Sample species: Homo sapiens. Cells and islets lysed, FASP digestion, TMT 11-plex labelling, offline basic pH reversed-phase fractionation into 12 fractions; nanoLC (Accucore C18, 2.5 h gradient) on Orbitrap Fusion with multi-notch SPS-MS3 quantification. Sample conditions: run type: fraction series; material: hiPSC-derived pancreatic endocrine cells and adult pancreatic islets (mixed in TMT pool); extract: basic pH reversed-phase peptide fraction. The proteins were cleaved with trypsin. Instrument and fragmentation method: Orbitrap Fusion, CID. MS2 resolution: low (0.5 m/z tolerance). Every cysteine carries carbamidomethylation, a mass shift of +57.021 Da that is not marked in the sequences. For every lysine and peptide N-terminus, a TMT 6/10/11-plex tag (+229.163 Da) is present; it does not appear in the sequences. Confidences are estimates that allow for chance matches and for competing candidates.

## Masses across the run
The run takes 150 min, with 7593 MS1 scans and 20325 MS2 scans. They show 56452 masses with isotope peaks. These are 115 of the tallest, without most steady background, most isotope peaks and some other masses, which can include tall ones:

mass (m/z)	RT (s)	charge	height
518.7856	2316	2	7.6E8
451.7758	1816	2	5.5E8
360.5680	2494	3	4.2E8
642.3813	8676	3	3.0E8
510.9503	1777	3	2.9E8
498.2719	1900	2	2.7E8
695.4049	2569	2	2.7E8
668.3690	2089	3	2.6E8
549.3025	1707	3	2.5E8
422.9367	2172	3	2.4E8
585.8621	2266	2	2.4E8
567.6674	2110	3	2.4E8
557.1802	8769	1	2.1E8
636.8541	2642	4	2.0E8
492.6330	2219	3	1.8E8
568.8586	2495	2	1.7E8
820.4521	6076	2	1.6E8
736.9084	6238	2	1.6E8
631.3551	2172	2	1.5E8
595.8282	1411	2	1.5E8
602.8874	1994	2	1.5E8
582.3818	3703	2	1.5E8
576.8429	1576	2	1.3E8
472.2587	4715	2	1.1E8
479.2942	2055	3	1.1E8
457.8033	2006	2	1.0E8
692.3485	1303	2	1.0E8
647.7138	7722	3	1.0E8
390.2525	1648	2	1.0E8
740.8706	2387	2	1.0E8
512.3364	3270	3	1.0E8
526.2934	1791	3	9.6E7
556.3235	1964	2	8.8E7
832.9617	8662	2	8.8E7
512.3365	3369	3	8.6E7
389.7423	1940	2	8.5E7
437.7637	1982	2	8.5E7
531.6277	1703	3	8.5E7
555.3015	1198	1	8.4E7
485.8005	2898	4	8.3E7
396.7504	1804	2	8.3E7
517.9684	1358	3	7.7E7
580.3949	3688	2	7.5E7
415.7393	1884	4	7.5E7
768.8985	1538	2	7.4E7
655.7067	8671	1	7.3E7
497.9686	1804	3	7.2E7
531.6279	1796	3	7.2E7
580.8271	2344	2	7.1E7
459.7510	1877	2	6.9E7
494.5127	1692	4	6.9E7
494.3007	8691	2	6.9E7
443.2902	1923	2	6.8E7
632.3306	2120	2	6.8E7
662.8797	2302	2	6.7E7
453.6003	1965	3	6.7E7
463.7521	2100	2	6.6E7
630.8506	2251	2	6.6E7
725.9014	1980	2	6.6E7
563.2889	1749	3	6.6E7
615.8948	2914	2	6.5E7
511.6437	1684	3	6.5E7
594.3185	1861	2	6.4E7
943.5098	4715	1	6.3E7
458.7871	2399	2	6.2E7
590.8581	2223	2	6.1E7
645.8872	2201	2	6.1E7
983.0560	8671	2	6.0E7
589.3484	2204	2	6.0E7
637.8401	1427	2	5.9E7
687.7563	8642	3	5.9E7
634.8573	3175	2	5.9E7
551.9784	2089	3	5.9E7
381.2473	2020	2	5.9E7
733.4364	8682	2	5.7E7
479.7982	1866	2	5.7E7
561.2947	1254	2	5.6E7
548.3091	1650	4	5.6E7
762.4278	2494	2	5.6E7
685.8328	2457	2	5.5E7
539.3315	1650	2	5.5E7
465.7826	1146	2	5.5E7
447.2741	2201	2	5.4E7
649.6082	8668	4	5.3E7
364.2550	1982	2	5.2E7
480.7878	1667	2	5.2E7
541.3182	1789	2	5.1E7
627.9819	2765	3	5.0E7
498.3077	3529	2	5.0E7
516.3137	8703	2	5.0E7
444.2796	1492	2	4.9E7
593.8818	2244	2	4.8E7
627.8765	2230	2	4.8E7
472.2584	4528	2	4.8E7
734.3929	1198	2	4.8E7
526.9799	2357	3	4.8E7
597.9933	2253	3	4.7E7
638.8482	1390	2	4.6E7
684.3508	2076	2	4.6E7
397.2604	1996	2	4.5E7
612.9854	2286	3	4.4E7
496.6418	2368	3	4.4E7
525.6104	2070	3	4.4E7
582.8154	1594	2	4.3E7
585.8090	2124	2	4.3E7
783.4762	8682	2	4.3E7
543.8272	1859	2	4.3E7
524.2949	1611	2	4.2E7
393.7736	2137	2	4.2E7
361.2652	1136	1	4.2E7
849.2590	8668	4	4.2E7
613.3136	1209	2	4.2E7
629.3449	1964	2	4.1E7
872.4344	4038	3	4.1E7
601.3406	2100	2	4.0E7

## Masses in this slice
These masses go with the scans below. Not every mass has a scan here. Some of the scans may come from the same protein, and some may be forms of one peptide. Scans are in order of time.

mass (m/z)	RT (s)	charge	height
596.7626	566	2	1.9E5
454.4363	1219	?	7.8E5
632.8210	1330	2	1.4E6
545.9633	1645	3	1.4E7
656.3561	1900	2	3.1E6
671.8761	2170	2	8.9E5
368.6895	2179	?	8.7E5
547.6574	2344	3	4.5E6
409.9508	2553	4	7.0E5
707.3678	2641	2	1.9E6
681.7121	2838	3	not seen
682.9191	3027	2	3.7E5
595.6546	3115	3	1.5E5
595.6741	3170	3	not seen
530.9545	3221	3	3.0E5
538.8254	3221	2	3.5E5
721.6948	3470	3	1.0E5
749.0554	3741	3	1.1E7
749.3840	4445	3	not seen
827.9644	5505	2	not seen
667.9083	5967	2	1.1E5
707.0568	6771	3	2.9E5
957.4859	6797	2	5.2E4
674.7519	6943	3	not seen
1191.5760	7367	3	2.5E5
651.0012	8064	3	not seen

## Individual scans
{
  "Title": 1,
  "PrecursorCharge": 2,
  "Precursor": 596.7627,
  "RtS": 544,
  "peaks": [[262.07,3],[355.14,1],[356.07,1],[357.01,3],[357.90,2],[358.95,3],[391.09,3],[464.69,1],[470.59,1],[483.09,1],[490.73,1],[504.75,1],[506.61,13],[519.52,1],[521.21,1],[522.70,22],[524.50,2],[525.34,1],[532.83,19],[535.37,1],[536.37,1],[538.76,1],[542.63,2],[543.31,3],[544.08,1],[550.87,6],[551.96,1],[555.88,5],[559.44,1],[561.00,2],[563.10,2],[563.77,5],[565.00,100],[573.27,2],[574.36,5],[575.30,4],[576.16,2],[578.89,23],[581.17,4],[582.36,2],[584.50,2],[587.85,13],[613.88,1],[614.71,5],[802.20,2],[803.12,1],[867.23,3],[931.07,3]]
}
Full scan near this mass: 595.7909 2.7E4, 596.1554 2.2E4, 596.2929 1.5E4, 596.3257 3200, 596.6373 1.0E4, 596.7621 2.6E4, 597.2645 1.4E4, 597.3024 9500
Sequence: M[+15.9949]YM[+15.9949]DESR [highly likely]
Matched peaks:
* 587.85 = precursor-18^2+
* 391.09 = y3
* 262.07 = y2

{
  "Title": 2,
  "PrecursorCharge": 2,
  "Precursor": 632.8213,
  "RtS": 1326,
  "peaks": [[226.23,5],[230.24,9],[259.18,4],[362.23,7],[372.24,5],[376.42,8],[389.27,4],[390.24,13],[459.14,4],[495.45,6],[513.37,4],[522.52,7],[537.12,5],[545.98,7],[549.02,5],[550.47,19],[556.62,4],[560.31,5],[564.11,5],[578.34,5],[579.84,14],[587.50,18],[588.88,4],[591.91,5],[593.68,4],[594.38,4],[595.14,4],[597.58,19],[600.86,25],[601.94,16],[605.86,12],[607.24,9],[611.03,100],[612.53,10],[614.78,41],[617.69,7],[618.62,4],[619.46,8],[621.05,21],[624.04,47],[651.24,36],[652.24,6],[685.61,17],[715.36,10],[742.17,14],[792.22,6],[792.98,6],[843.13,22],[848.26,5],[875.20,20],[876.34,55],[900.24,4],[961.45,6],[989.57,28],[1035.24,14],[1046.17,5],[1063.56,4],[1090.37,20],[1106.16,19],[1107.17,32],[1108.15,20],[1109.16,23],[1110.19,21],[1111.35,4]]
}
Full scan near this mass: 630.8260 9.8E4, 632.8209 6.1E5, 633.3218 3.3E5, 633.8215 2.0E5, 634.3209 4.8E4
Sequence: CCTPQLTR [almost certain]
Matched peaks:
* 876.34 = b5
* 624.04 = precursor-18^2+
* 651.24 = b3
* 989.57 = b6
* 875.20 = y7
* 1090.37 = b7
* 550.47 = b2
* 390.24 = b1
* 715.36 = y6
* 362.23 = a1
* 652.24 = b3 13C
* 961.45 = a6
* 372.24 = y3-17
* 389.27 = y3

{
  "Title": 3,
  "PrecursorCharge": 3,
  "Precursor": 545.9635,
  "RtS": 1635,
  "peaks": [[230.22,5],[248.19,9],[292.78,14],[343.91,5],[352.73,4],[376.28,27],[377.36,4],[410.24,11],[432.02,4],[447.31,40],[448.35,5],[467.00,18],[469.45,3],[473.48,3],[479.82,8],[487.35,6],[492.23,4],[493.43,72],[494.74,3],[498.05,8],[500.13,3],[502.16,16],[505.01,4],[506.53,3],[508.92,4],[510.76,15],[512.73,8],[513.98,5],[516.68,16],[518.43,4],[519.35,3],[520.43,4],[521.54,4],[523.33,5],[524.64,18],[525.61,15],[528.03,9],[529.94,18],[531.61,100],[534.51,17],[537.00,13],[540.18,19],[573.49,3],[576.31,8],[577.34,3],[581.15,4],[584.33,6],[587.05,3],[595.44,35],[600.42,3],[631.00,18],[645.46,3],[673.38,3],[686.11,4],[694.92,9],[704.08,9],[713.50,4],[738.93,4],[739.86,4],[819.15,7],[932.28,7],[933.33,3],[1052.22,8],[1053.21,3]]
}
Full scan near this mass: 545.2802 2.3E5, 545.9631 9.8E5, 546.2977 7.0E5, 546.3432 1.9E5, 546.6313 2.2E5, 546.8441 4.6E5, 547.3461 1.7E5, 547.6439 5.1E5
Sequence: M[+15.9949]ENQALQEAK [almost certain]
Matched peaks:
* 447.31 = y2
* 595.44 = b8^2+
* 376.28 = y1
* 540.18 = precursor-18^3+
* 467.00 = b6^2+
* 631.00 = b9^2+
* 410.24 = b5^2+
* 576.31 = y3
* 448.35 = y2 13C
* 508.92 = y7^2+
* 577.34 = y3 13C

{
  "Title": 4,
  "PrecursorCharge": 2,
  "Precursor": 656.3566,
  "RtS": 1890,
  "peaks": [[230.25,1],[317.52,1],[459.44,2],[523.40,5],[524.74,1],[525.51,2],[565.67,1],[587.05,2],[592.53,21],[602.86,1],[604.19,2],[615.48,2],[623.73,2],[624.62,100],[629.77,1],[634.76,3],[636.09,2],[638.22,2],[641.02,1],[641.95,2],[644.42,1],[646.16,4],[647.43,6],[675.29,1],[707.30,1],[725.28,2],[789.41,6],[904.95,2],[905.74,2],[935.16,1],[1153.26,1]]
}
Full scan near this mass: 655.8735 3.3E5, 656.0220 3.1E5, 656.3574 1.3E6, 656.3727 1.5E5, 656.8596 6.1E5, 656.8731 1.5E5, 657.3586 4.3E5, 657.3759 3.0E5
Sequence: M[+15.9949]SPLDM[+15.9949]K [highly likely]
Matched peaks:
* 789.41 = b5
* 647.43 = precursor-18^2+
* 523.40 = y2
* 638.22 = y3
* 459.44 = y6-18^2+

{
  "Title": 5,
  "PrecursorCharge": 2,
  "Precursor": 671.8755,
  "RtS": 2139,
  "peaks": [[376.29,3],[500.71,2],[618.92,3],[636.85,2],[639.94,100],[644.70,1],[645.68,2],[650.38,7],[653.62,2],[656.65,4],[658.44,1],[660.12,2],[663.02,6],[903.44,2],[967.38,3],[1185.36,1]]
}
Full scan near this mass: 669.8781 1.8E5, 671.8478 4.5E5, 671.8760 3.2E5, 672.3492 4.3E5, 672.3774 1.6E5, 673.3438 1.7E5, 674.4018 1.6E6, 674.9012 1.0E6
Sequence: YAM[+15.9949]LQDK [highly likely]
Matched peaks:
* 663.02 = precursor-18^2+
* 376.29 = y1
* 967.38 = b6

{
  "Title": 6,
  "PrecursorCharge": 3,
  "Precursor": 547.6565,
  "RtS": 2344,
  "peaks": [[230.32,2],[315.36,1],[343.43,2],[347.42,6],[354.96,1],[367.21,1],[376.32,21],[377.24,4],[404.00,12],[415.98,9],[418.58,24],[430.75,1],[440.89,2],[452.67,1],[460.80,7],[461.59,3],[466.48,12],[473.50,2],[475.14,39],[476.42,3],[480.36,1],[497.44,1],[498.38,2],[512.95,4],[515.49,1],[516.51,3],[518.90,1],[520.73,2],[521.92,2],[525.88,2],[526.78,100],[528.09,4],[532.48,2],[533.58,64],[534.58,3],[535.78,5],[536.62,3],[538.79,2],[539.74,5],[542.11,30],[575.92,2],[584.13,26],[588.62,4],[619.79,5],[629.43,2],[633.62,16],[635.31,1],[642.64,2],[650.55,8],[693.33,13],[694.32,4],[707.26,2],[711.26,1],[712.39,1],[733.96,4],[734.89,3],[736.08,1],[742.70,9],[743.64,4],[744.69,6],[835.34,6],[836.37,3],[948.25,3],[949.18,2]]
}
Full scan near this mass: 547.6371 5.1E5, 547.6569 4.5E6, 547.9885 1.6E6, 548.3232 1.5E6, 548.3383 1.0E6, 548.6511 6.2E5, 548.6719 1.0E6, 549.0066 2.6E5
Sequence: HVPSGQIM[+15.9949]AVK [almost certain]
Matched peaks:
* 475.14 = y2 or b7^2+
* 584.13 = b9^2+
* 418.58 = b6^2+
* 376.32 = y1
* 633.62 = b10^2+
* 693.33 = y4
* 404.00 = y5^2+
* 650.55 = b4
* 347.42 = y4^2+
* 835.34 = b6
* 588.62 = y9^2+
* 377.24 = y1 13C
* 694.32 = y4 13C
* 836.37 = b6 13C

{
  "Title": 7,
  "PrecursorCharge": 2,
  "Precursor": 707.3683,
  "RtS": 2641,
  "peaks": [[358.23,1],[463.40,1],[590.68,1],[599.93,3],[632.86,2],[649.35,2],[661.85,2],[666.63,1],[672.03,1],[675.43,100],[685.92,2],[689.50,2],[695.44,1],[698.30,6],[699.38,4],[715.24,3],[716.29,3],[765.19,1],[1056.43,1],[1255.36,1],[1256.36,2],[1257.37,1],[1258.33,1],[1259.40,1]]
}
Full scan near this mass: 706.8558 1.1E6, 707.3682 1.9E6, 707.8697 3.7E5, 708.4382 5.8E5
Sequence: CM[+15.9949]VEWSK [highly likely]
Matched peaks:
* 698.30 = precursor-18^2+
* 649.35 = y3

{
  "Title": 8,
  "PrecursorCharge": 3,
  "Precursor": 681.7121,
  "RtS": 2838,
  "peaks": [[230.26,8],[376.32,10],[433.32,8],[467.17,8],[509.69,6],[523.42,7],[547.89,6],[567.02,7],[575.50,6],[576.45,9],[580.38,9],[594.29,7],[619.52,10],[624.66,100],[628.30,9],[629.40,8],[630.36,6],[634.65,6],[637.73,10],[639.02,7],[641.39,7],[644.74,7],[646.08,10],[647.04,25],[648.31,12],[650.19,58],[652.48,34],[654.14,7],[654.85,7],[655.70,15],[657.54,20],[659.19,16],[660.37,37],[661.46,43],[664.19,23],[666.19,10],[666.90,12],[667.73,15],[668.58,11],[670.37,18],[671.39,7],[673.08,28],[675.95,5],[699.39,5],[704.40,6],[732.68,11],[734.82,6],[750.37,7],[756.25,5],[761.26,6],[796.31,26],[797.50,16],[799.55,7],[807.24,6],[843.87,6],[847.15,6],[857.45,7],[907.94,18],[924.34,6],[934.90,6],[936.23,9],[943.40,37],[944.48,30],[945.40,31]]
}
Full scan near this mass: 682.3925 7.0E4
Sequence: SEEKISDSEGFK [almost certain]
Matched peaks:
* 624.66 = b7^2+
* 796.31 = y5
* 797.50 = y5 13C
* 667.73 = b8^2+
* 732.68 = b9^2+
* 376.32 = y1
* 580.38 = y3
* 576.45 = y11^3+
* 467.17 = b4^2+
* 799.55 = y10^2+
* 567.02 = b6^2+

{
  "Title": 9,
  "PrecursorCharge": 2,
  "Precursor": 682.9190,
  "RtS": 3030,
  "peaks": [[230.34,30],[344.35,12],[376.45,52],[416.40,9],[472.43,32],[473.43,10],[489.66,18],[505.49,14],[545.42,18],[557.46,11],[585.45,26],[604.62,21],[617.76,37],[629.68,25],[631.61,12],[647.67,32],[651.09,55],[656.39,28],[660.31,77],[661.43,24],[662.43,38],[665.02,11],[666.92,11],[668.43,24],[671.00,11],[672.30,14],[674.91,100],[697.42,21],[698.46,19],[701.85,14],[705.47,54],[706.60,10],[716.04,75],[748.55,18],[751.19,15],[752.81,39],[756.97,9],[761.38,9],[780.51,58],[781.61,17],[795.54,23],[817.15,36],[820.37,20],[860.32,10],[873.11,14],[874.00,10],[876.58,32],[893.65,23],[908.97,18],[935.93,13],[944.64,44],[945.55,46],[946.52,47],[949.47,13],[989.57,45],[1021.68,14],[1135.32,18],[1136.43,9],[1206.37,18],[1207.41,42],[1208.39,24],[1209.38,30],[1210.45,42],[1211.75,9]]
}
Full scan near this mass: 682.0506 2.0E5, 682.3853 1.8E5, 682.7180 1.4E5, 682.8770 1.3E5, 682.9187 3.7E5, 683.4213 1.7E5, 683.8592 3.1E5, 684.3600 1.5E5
Sequence: NQIYQIK [almost certain]
Matched peaks:
* 780.51 = y4
* 376.45 = y1
* 989.57 = b6
* 617.76 = y3
* 472.43 = b2
* 876.58 = b5
* 585.45 = b3
* 893.65 = y5
* 489.66 = y2
* 748.55 = b4
* 781.61 = y4 13C
* 1021.68 = y6
* 344.35 = b1
* 557.46 = a3
* 473.43 = b2 13C

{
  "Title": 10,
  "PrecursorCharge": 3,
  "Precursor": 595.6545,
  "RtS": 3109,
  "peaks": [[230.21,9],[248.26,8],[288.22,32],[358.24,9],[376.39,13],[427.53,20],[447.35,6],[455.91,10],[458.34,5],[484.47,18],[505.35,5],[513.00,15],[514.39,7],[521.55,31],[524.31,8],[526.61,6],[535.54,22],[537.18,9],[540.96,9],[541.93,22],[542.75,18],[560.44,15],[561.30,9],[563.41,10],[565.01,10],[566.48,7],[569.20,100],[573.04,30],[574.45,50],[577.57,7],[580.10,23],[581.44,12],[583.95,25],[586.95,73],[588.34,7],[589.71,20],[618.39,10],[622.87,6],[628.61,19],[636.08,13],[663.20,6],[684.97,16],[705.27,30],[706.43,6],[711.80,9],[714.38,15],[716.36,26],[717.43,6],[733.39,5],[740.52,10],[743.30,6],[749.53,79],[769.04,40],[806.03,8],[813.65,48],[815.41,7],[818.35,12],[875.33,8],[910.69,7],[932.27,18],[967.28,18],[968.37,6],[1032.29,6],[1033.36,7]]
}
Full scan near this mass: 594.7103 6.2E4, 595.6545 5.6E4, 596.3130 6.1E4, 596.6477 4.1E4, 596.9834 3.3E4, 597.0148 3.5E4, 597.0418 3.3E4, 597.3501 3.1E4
Sequence: QPSYIGGHEGLELR [almost certain]
Matched peaks:
* 569.20 = y5-18
* 749.53 = b12^2+
* 586.95 = y5
* 288.22 = y2
* 705.27 = b4
* 716.36 = y6
* 535.54 = b8^2+
* 427.53 = y7^2+
* 589.71 = precursor-18^3+
* 628.61 = b10^2+
* 967.28 = y9
* 484.47 = y9^2+
* 932.27 = b7
* 684.97 = b11^2+
* 714.38 = y13^2+
* 818.35 = b5
* 455.91 = y8^2+
* 358.24 = b1
* 540.96 = y10^2+
* 875.33 = b6
* 806.03 = b13^2+
* 717.43 = y6 13C
* 706.43 = b4 13C
* 968.37 = y9 13C

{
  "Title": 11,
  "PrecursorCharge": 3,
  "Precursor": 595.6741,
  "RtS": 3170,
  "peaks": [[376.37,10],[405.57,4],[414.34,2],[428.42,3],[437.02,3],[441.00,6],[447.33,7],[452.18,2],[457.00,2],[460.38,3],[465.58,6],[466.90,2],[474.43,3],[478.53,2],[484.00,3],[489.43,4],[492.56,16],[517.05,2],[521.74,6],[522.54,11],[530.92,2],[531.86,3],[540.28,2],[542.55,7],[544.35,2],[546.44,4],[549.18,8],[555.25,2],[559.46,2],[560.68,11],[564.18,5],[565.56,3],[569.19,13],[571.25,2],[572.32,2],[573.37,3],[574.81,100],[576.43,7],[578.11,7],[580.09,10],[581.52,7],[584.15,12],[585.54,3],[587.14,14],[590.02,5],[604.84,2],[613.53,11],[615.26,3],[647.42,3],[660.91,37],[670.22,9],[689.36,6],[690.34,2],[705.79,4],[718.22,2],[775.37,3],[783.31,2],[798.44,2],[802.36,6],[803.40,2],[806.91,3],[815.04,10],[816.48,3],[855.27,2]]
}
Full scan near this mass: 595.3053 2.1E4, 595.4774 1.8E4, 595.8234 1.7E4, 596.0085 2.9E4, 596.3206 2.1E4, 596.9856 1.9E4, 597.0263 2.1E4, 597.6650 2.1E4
Sequence: LM[+15.9949]NNHQLELAK [highly likely]
Matched peaks:
* 660.91 = b9-18^2+
* 492.56 = b6^2+
* 613.53 = b8^2+
* 376.37 = y1
* 670.22 = b9^2+
* 549.18 = b7^2+
* 447.33 = y2
* 689.36 = y4
* 690.34 = y4 13C

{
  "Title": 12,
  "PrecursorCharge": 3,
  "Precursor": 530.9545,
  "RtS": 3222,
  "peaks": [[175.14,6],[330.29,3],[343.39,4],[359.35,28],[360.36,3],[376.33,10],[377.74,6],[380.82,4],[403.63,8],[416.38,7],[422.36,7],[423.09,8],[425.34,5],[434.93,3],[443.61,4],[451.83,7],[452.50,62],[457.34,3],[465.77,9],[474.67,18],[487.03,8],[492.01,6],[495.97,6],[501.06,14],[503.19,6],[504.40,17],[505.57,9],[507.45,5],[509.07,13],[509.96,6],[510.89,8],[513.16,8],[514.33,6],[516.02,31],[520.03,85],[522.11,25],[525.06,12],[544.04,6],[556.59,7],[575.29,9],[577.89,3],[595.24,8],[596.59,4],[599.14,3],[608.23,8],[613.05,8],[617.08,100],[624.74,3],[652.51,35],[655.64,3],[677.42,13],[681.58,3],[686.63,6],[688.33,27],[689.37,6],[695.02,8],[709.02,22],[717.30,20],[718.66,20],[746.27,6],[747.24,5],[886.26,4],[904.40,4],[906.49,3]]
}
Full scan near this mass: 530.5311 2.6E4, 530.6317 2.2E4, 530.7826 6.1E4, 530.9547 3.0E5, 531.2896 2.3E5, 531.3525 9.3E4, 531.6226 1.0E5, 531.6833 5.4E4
Sequence: ICREDLTDAIR [almost certain]
Matched peaks:
* 617.08 = b8^2+
* 452.50 = b5^2+
* 652.51 = b9^2+
* 359.35 = y3
* 688.33 = y6
* 709.02 = b10^2+
* 509.07 = b6^2+
* 525.06 = precursor-18^3+
* 575.29 = y5
* 689.37 = y6 13C
* 175.14 = y1
* 503.19 = b2
* 343.39 = b1
* 360.36 = y3 13C

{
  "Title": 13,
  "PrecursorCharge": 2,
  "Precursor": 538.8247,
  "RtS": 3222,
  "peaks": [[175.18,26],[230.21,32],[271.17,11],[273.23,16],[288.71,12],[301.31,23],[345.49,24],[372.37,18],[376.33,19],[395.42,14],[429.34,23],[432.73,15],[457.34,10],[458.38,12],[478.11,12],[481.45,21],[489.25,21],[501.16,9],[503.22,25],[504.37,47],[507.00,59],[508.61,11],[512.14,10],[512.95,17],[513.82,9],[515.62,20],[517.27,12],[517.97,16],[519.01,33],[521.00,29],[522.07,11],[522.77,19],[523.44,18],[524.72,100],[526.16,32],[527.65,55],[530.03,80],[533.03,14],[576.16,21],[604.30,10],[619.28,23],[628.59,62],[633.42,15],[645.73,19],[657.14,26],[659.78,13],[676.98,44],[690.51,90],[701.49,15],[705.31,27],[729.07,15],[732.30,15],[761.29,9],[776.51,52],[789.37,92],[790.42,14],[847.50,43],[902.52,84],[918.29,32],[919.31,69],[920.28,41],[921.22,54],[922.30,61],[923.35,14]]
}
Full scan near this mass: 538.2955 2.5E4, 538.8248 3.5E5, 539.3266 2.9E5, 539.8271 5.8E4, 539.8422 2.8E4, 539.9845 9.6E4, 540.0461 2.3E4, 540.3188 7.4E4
Sequence: AAGFNVLR [almost certain]
Matched peaks:
* 789.37 = b6
* 690.51 = b5
* 902.52 = b7
* 530.03 = precursor-18^2+
* 776.51 = y7
* 705.31 = y6
* 175.18 = y1
* 429.34 = b3
* 301.31 = b1
* 372.37 = b2
* 273.23 = a1
* 790.42 = b6 13C
* 271.17 = y2-17
* 501.16 = y4

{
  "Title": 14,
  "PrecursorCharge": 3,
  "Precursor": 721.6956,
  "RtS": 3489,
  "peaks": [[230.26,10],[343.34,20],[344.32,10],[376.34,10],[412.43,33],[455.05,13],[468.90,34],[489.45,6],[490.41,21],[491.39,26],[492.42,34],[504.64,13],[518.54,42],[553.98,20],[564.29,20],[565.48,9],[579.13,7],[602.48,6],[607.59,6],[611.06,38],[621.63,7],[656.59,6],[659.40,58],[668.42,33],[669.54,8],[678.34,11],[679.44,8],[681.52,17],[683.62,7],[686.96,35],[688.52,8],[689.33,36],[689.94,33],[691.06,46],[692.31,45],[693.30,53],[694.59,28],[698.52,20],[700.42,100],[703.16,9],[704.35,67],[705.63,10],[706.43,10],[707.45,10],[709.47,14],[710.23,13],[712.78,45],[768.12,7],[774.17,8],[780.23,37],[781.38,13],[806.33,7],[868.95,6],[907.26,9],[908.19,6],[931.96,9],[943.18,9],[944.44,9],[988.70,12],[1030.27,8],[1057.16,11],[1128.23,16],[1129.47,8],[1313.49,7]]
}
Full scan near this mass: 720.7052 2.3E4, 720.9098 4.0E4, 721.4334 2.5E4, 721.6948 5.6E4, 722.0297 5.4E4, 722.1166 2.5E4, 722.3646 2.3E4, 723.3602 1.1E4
Sequence: NLHGGDLVANYPYDETR [almost certain]
Matched peaks:
* 692.31 = b11^2+
* 518.54 = b8^2+
* 611.06 = b10^2+
* 780.23 = y6
* 468.90 = b7^2+
* 412.43 = b6^2+
* 553.98 = b9^2+
* 781.38 = y6 13C
* 944.44 = b15^2+
* 943.18 = y7
* 806.33 = b6-17
* 607.59 = y16^3+

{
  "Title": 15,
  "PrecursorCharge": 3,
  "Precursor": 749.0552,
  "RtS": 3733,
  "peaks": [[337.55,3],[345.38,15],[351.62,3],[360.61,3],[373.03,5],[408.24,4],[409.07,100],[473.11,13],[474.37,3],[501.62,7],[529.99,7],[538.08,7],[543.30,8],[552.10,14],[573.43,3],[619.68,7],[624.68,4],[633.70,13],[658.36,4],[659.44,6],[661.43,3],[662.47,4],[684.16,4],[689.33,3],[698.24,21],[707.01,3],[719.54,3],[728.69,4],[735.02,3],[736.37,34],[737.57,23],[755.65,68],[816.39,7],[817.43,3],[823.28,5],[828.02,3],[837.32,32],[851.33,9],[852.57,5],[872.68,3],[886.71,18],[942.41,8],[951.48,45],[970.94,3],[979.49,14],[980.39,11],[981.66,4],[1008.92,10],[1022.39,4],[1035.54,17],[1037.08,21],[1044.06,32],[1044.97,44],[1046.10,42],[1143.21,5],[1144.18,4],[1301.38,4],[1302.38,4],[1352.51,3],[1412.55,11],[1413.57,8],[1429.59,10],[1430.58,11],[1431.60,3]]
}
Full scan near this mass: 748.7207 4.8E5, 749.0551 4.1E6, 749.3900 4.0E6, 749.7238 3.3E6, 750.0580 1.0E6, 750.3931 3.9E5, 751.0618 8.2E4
Sequence: NKDQGTYEDYVEGLR [almost certain]
Matched peaks:
* 409.07 = b3^2+
* 755.65 = b9^2+
* 951.48 = y14^2+
* 736.37 = y6
* 837.32 = b10^2+
* 698.24 = b8^2+
* 886.71 = b11^2+
* 979.49 = b13^2+
* 552.10 = b6^2+
* 473.11 = b4^2+
* 633.70 = b7^2+
* 1412.55 = y12-17
* 1430.58 = y12 13C
* 1429.59 = y12
* 851.33 = y7
* 1413.57 = y12-17 13C
* 816.39 = b3
* 817.43 = b3 13C

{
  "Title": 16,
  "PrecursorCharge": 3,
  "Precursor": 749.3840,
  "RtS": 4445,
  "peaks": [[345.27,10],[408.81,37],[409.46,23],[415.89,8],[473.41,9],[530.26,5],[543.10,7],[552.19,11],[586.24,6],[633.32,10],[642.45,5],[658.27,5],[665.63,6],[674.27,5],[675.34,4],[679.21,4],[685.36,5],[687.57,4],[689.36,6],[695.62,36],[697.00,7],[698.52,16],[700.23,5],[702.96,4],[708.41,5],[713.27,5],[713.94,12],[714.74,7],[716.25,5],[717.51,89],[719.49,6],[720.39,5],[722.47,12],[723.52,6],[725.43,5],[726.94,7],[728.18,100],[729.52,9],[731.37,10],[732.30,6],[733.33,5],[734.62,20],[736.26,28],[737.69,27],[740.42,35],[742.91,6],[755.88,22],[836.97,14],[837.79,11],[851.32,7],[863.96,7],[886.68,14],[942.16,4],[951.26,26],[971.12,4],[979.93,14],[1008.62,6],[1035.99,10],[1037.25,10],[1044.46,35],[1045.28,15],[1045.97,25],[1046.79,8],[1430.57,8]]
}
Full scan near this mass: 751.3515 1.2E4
Compared with scan 15, the neutral mass is about 0.99 Da heavier. The peaks in common include scan 15's b3^2+, b4^2+, b6^2+, b8^2+, b9^2+, b13^2+, y6 and y7.
Sequence: NKDQ[+0.9840]GTYEDYVEGLR [more likely than not] / N[+0.9840]KDQGTYEDYVEGLR [less likely]
Too few site-determining ions to place the modification firmly.
Matched peaks (top candidate):
* 408.81 = b3^2+
* 736.26 = y6
* 755.88 = b9^2+
* 698.52 = b8^2+
* 979.93 = b13^2+
* 552.19 = b6^2+
* 345.27 = y3
* 473.41 = b4^2+
* 1430.57 = y12
* 851.32 = y7
* 689.36 = b8-18^2+
* 971.12 = b13-18^2+

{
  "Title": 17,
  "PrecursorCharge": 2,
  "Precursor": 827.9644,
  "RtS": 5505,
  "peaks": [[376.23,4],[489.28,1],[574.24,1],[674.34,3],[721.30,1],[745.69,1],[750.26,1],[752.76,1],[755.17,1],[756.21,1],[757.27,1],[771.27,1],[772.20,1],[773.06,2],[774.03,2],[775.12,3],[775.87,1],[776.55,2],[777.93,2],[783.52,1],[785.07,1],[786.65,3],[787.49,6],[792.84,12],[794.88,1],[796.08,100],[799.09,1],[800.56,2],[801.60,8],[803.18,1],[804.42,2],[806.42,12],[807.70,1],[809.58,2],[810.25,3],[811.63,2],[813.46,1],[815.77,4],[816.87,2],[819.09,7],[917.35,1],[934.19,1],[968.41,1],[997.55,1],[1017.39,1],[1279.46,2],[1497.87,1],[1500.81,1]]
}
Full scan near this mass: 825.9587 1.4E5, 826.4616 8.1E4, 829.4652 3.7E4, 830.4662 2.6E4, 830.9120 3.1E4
Sequence: TNEM[+15.9949]FINAIK [highly likely]
Matched peaks:
* 819.09 = precursor-18^2+
* 787.49 = y5
* 376.23 = y1
* 674.34 = y4
* 489.28 = y2

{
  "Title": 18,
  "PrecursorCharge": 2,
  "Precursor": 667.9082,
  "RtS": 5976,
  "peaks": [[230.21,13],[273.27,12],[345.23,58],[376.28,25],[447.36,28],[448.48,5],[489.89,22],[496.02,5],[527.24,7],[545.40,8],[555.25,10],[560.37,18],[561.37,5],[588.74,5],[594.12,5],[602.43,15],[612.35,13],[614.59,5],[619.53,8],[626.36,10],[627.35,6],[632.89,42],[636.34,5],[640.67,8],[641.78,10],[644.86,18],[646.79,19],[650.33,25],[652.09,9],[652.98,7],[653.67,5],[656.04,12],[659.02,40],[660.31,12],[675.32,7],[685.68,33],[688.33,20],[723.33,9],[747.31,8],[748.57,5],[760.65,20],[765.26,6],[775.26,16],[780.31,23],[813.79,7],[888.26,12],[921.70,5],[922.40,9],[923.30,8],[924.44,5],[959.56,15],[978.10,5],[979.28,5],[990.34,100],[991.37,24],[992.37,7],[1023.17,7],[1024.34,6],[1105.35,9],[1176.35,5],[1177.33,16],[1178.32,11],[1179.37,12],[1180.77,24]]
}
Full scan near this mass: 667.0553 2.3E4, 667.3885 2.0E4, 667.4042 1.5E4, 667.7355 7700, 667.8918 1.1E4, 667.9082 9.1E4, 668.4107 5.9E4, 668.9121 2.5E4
Sequence: DPLGYIAK [almost certain]
Matched peaks:
* 345.23 = b1
* 659.02 = precursor-18^2+
* 447.36 = y2
* 376.28 = y1
* 560.37 = y3
* 959.56 = b7
* 612.35 = b4
* 555.25 = b3
* 723.33 = y4
* 527.24 = a3
* 496.02 = y7^2+
* 561.37 = y3 13C
* 448.48 = y2 13C

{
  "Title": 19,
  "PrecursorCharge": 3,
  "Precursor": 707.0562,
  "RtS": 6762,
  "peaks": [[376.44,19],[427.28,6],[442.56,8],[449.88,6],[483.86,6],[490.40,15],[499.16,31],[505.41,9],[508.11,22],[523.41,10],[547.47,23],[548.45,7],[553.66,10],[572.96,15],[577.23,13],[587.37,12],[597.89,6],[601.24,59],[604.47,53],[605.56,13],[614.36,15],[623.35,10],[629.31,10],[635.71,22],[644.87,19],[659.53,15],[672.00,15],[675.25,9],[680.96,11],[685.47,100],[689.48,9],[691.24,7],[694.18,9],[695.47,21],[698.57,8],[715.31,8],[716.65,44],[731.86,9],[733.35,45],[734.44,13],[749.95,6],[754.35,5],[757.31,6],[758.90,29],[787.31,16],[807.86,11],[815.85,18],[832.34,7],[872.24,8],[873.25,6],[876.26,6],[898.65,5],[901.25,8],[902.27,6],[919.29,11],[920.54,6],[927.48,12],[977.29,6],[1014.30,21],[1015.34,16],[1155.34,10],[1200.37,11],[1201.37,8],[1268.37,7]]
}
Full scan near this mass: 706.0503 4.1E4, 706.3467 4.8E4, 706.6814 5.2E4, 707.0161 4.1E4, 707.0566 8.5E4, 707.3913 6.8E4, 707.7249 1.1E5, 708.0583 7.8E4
Sequence: SLAGAQGSLWSVEGGNK [almost certain]
Matched peaks:
* 601.24 = b10^2+
* 604.47 = y4
* 733.35 = y5
* 499.16 = b9-18^2+
* 758.90 = b13^2+
* 547.47 = y3
* 508.11 = b9^2+
* 635.71 = b11-18^2+
* 376.44 = y1
* 815.85 = b15^2+
* 787.31 = b14^2+
* 490.40 = y2
* 734.44 = y5 13C
* 605.56 = y4 13C
* 587.37 = y4-17
* 553.66 = y8^2+
* 629.31 = b5
* 694.18 = b12^2+
* 442.56 = b8-18^2+
* 548.45 = y3 13C

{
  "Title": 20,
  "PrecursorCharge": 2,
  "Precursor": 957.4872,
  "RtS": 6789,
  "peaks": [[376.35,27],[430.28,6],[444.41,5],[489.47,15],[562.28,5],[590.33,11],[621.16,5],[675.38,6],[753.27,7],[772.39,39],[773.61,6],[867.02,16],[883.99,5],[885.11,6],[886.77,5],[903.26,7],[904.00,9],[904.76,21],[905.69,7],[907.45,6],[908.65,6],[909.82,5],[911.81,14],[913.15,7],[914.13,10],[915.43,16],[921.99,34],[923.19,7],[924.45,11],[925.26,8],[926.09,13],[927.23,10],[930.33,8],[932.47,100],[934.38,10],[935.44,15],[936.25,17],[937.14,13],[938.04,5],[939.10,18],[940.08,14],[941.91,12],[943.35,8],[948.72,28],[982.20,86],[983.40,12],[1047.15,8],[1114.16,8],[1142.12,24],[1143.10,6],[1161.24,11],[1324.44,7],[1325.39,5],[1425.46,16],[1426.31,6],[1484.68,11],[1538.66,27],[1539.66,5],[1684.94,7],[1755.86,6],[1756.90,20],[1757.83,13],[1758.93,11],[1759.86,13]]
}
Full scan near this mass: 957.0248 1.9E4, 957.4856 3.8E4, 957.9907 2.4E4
Sequence: SLCYNDCPWIK [almost certain]
Matched peaks:
* 932.47 = y5
* 982.20 = b6
* 772.39 = y4
* 948.72 = precursor-18^2+
* 1538.66 = b10
* 376.35 = y1
* 1425.46 = b9
* 915.43 = y5-17
* 489.47 = y2
* 983.40 = b6 13C
* 1484.68 = y9
* 590.33 = b3
* 753.27 = b4
* 1324.44 = y8
* 675.38 = y3
* 1426.31 = b9 13C
* 430.28 = b2
* 562.28 = a3
* 1539.66 = b10 13C
* 1325.39 = y8 13C

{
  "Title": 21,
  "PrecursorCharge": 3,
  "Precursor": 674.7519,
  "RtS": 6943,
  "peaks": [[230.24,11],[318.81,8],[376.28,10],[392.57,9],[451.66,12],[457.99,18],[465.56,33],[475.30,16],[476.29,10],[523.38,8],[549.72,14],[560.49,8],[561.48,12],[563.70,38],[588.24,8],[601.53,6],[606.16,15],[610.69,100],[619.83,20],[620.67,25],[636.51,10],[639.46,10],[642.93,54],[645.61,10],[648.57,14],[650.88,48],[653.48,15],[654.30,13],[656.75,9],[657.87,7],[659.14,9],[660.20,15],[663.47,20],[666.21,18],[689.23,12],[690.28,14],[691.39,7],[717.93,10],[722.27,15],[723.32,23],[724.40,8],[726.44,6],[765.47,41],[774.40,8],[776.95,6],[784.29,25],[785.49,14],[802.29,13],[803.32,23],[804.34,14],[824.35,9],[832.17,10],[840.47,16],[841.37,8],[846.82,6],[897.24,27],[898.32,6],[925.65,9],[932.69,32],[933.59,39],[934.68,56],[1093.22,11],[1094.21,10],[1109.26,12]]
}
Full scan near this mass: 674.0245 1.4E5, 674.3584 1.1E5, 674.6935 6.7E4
Sequence: LQTKPVITCFK [almost certain]
Matched peaks:
* 563.70 = b6^2+
* 465.56 = b4^2+
* 784.29 = y4
* 619.83 = b7^2+
* 840.47 = y10^2+
* 376.28 = y1
* 824.35 = b10^2+
* 523.38 = y2
* 726.44 = y8^2+
* 776.95 = y9^2+

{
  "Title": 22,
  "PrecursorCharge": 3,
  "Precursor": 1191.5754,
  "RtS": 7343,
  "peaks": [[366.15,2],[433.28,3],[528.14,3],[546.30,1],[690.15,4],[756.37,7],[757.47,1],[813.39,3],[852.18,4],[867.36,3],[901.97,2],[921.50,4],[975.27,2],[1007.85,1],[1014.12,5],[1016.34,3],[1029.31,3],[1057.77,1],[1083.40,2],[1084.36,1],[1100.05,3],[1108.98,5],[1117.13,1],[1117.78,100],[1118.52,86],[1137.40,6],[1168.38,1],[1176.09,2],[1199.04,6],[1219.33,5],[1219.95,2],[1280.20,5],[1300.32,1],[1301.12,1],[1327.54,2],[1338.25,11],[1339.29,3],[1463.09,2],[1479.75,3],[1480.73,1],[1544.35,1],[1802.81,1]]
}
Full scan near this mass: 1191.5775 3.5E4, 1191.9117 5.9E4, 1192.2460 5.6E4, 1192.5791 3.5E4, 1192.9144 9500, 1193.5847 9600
Sequence: not identified

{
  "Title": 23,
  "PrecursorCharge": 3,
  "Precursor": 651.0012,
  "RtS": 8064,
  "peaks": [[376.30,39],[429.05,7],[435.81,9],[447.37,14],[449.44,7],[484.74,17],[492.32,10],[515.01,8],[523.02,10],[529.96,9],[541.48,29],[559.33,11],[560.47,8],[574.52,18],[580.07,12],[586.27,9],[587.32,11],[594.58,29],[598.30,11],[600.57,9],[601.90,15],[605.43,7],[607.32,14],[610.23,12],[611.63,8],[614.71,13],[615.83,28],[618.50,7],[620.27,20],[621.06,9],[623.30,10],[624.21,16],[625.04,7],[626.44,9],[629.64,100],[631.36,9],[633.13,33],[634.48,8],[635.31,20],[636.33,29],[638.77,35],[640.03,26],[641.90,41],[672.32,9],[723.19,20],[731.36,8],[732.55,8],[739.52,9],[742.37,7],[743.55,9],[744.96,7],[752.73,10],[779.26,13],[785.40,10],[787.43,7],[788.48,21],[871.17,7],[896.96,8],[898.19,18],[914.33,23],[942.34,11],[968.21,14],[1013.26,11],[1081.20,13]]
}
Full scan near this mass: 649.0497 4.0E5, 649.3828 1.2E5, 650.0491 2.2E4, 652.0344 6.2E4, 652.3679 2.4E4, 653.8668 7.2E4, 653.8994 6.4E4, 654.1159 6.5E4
Sequence: GPDDDPAALFEM[+15.9949]AK [highly likely]
Matched peaks:
* 376.30 = y1
* 541.48 = b9^2+
* 594.58 = y3
* 788.48 = b13^2+
* 484.74 = b8^2+
* 447.37 = y2
* 449.44 = b7^2+

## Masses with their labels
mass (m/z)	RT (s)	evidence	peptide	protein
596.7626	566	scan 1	M[+15.9949]YM[+15.9949]DESR	ARFGEF1
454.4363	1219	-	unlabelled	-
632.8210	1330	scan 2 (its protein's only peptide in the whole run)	CCTPQLTR	CCN1 (rests on one peptide)
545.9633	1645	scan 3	M[+15.9949]ENQALQEAK	ARFGEF1
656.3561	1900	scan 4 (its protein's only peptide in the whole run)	M[+15.9949]SPLDM[+15.9949]K	TRAPPC1 (rests on one peptide)
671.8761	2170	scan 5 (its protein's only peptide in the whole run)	YAM[+15.9949]LQDK	DAXX (rests on one peptide)
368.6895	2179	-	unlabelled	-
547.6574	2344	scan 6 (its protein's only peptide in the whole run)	HVPSGQIM[+15.9949]AVK	MAP2K6 (rests on one peptide)
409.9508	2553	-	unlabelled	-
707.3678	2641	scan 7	CM[+15.9949]VEWSK	ARFGEF1 (or a close relative)
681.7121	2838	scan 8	SEEKISDSEGFK	SFPQ
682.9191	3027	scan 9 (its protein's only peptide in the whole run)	NQIYQIK	LGR4 (rests on one peptide)
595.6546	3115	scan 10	QPSYIGGHEGLELR	CHD1
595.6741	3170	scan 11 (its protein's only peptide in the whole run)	LM[+15.9949]NNHQLELAK	ALG13 (rests on one peptide)
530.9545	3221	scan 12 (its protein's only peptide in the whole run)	ICREDLTDAIR	ELAPOR2 (rests on one peptide)
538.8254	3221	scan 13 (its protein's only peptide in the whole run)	AAGFNVLR	HSPA14 (rests on one peptide)
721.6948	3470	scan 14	NLHGGDLVANYPYDETR	CPE
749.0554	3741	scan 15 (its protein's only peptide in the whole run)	NKDQGTYEDYVEGLR	MYL6 (rests on one peptide)
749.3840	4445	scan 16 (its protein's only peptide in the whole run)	NKDQ[+0.9840]GTYEDYVEGLR (site uncertain)	MYL6 (rests on one peptide)
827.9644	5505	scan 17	TNEM[+15.9949]FINAIK	ARFGEF1
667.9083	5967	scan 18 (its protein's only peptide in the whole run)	DPLGYIAK	KDM5C (or a close relative) (rests on one peptide)
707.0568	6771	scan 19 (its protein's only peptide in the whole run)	SLAGAQGSLWSVEGGNK	PCYOX1L (rests on one peptide)
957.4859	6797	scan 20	SLCYNDCPWIK	SACS
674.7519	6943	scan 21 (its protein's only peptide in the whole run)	LQTKPVITCFK	TSPAN6 (rests on one peptide)
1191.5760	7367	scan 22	unlabelled	-
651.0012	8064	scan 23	GPDDDPAALFEM[+15.9949]AK	SACS

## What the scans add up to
- Scans 1, 3, 7 and 17: 4 peptides of Brefeldin A-inhibited guanine nucleotide-exchange protein 1 (ARFGEF1, Q9Y6D6). These scans cover residues 209-218, 473-482, 622-628 and 1737-1743 of its 1849 residues. 1 of the peptides could also come from a close relative.
- Scans 20 and 23: 2 peptides of Sacsin (SACS, Q9NZJ4). These scans cover residues 1784-1797 and 2465-2475 of its 4579 residues.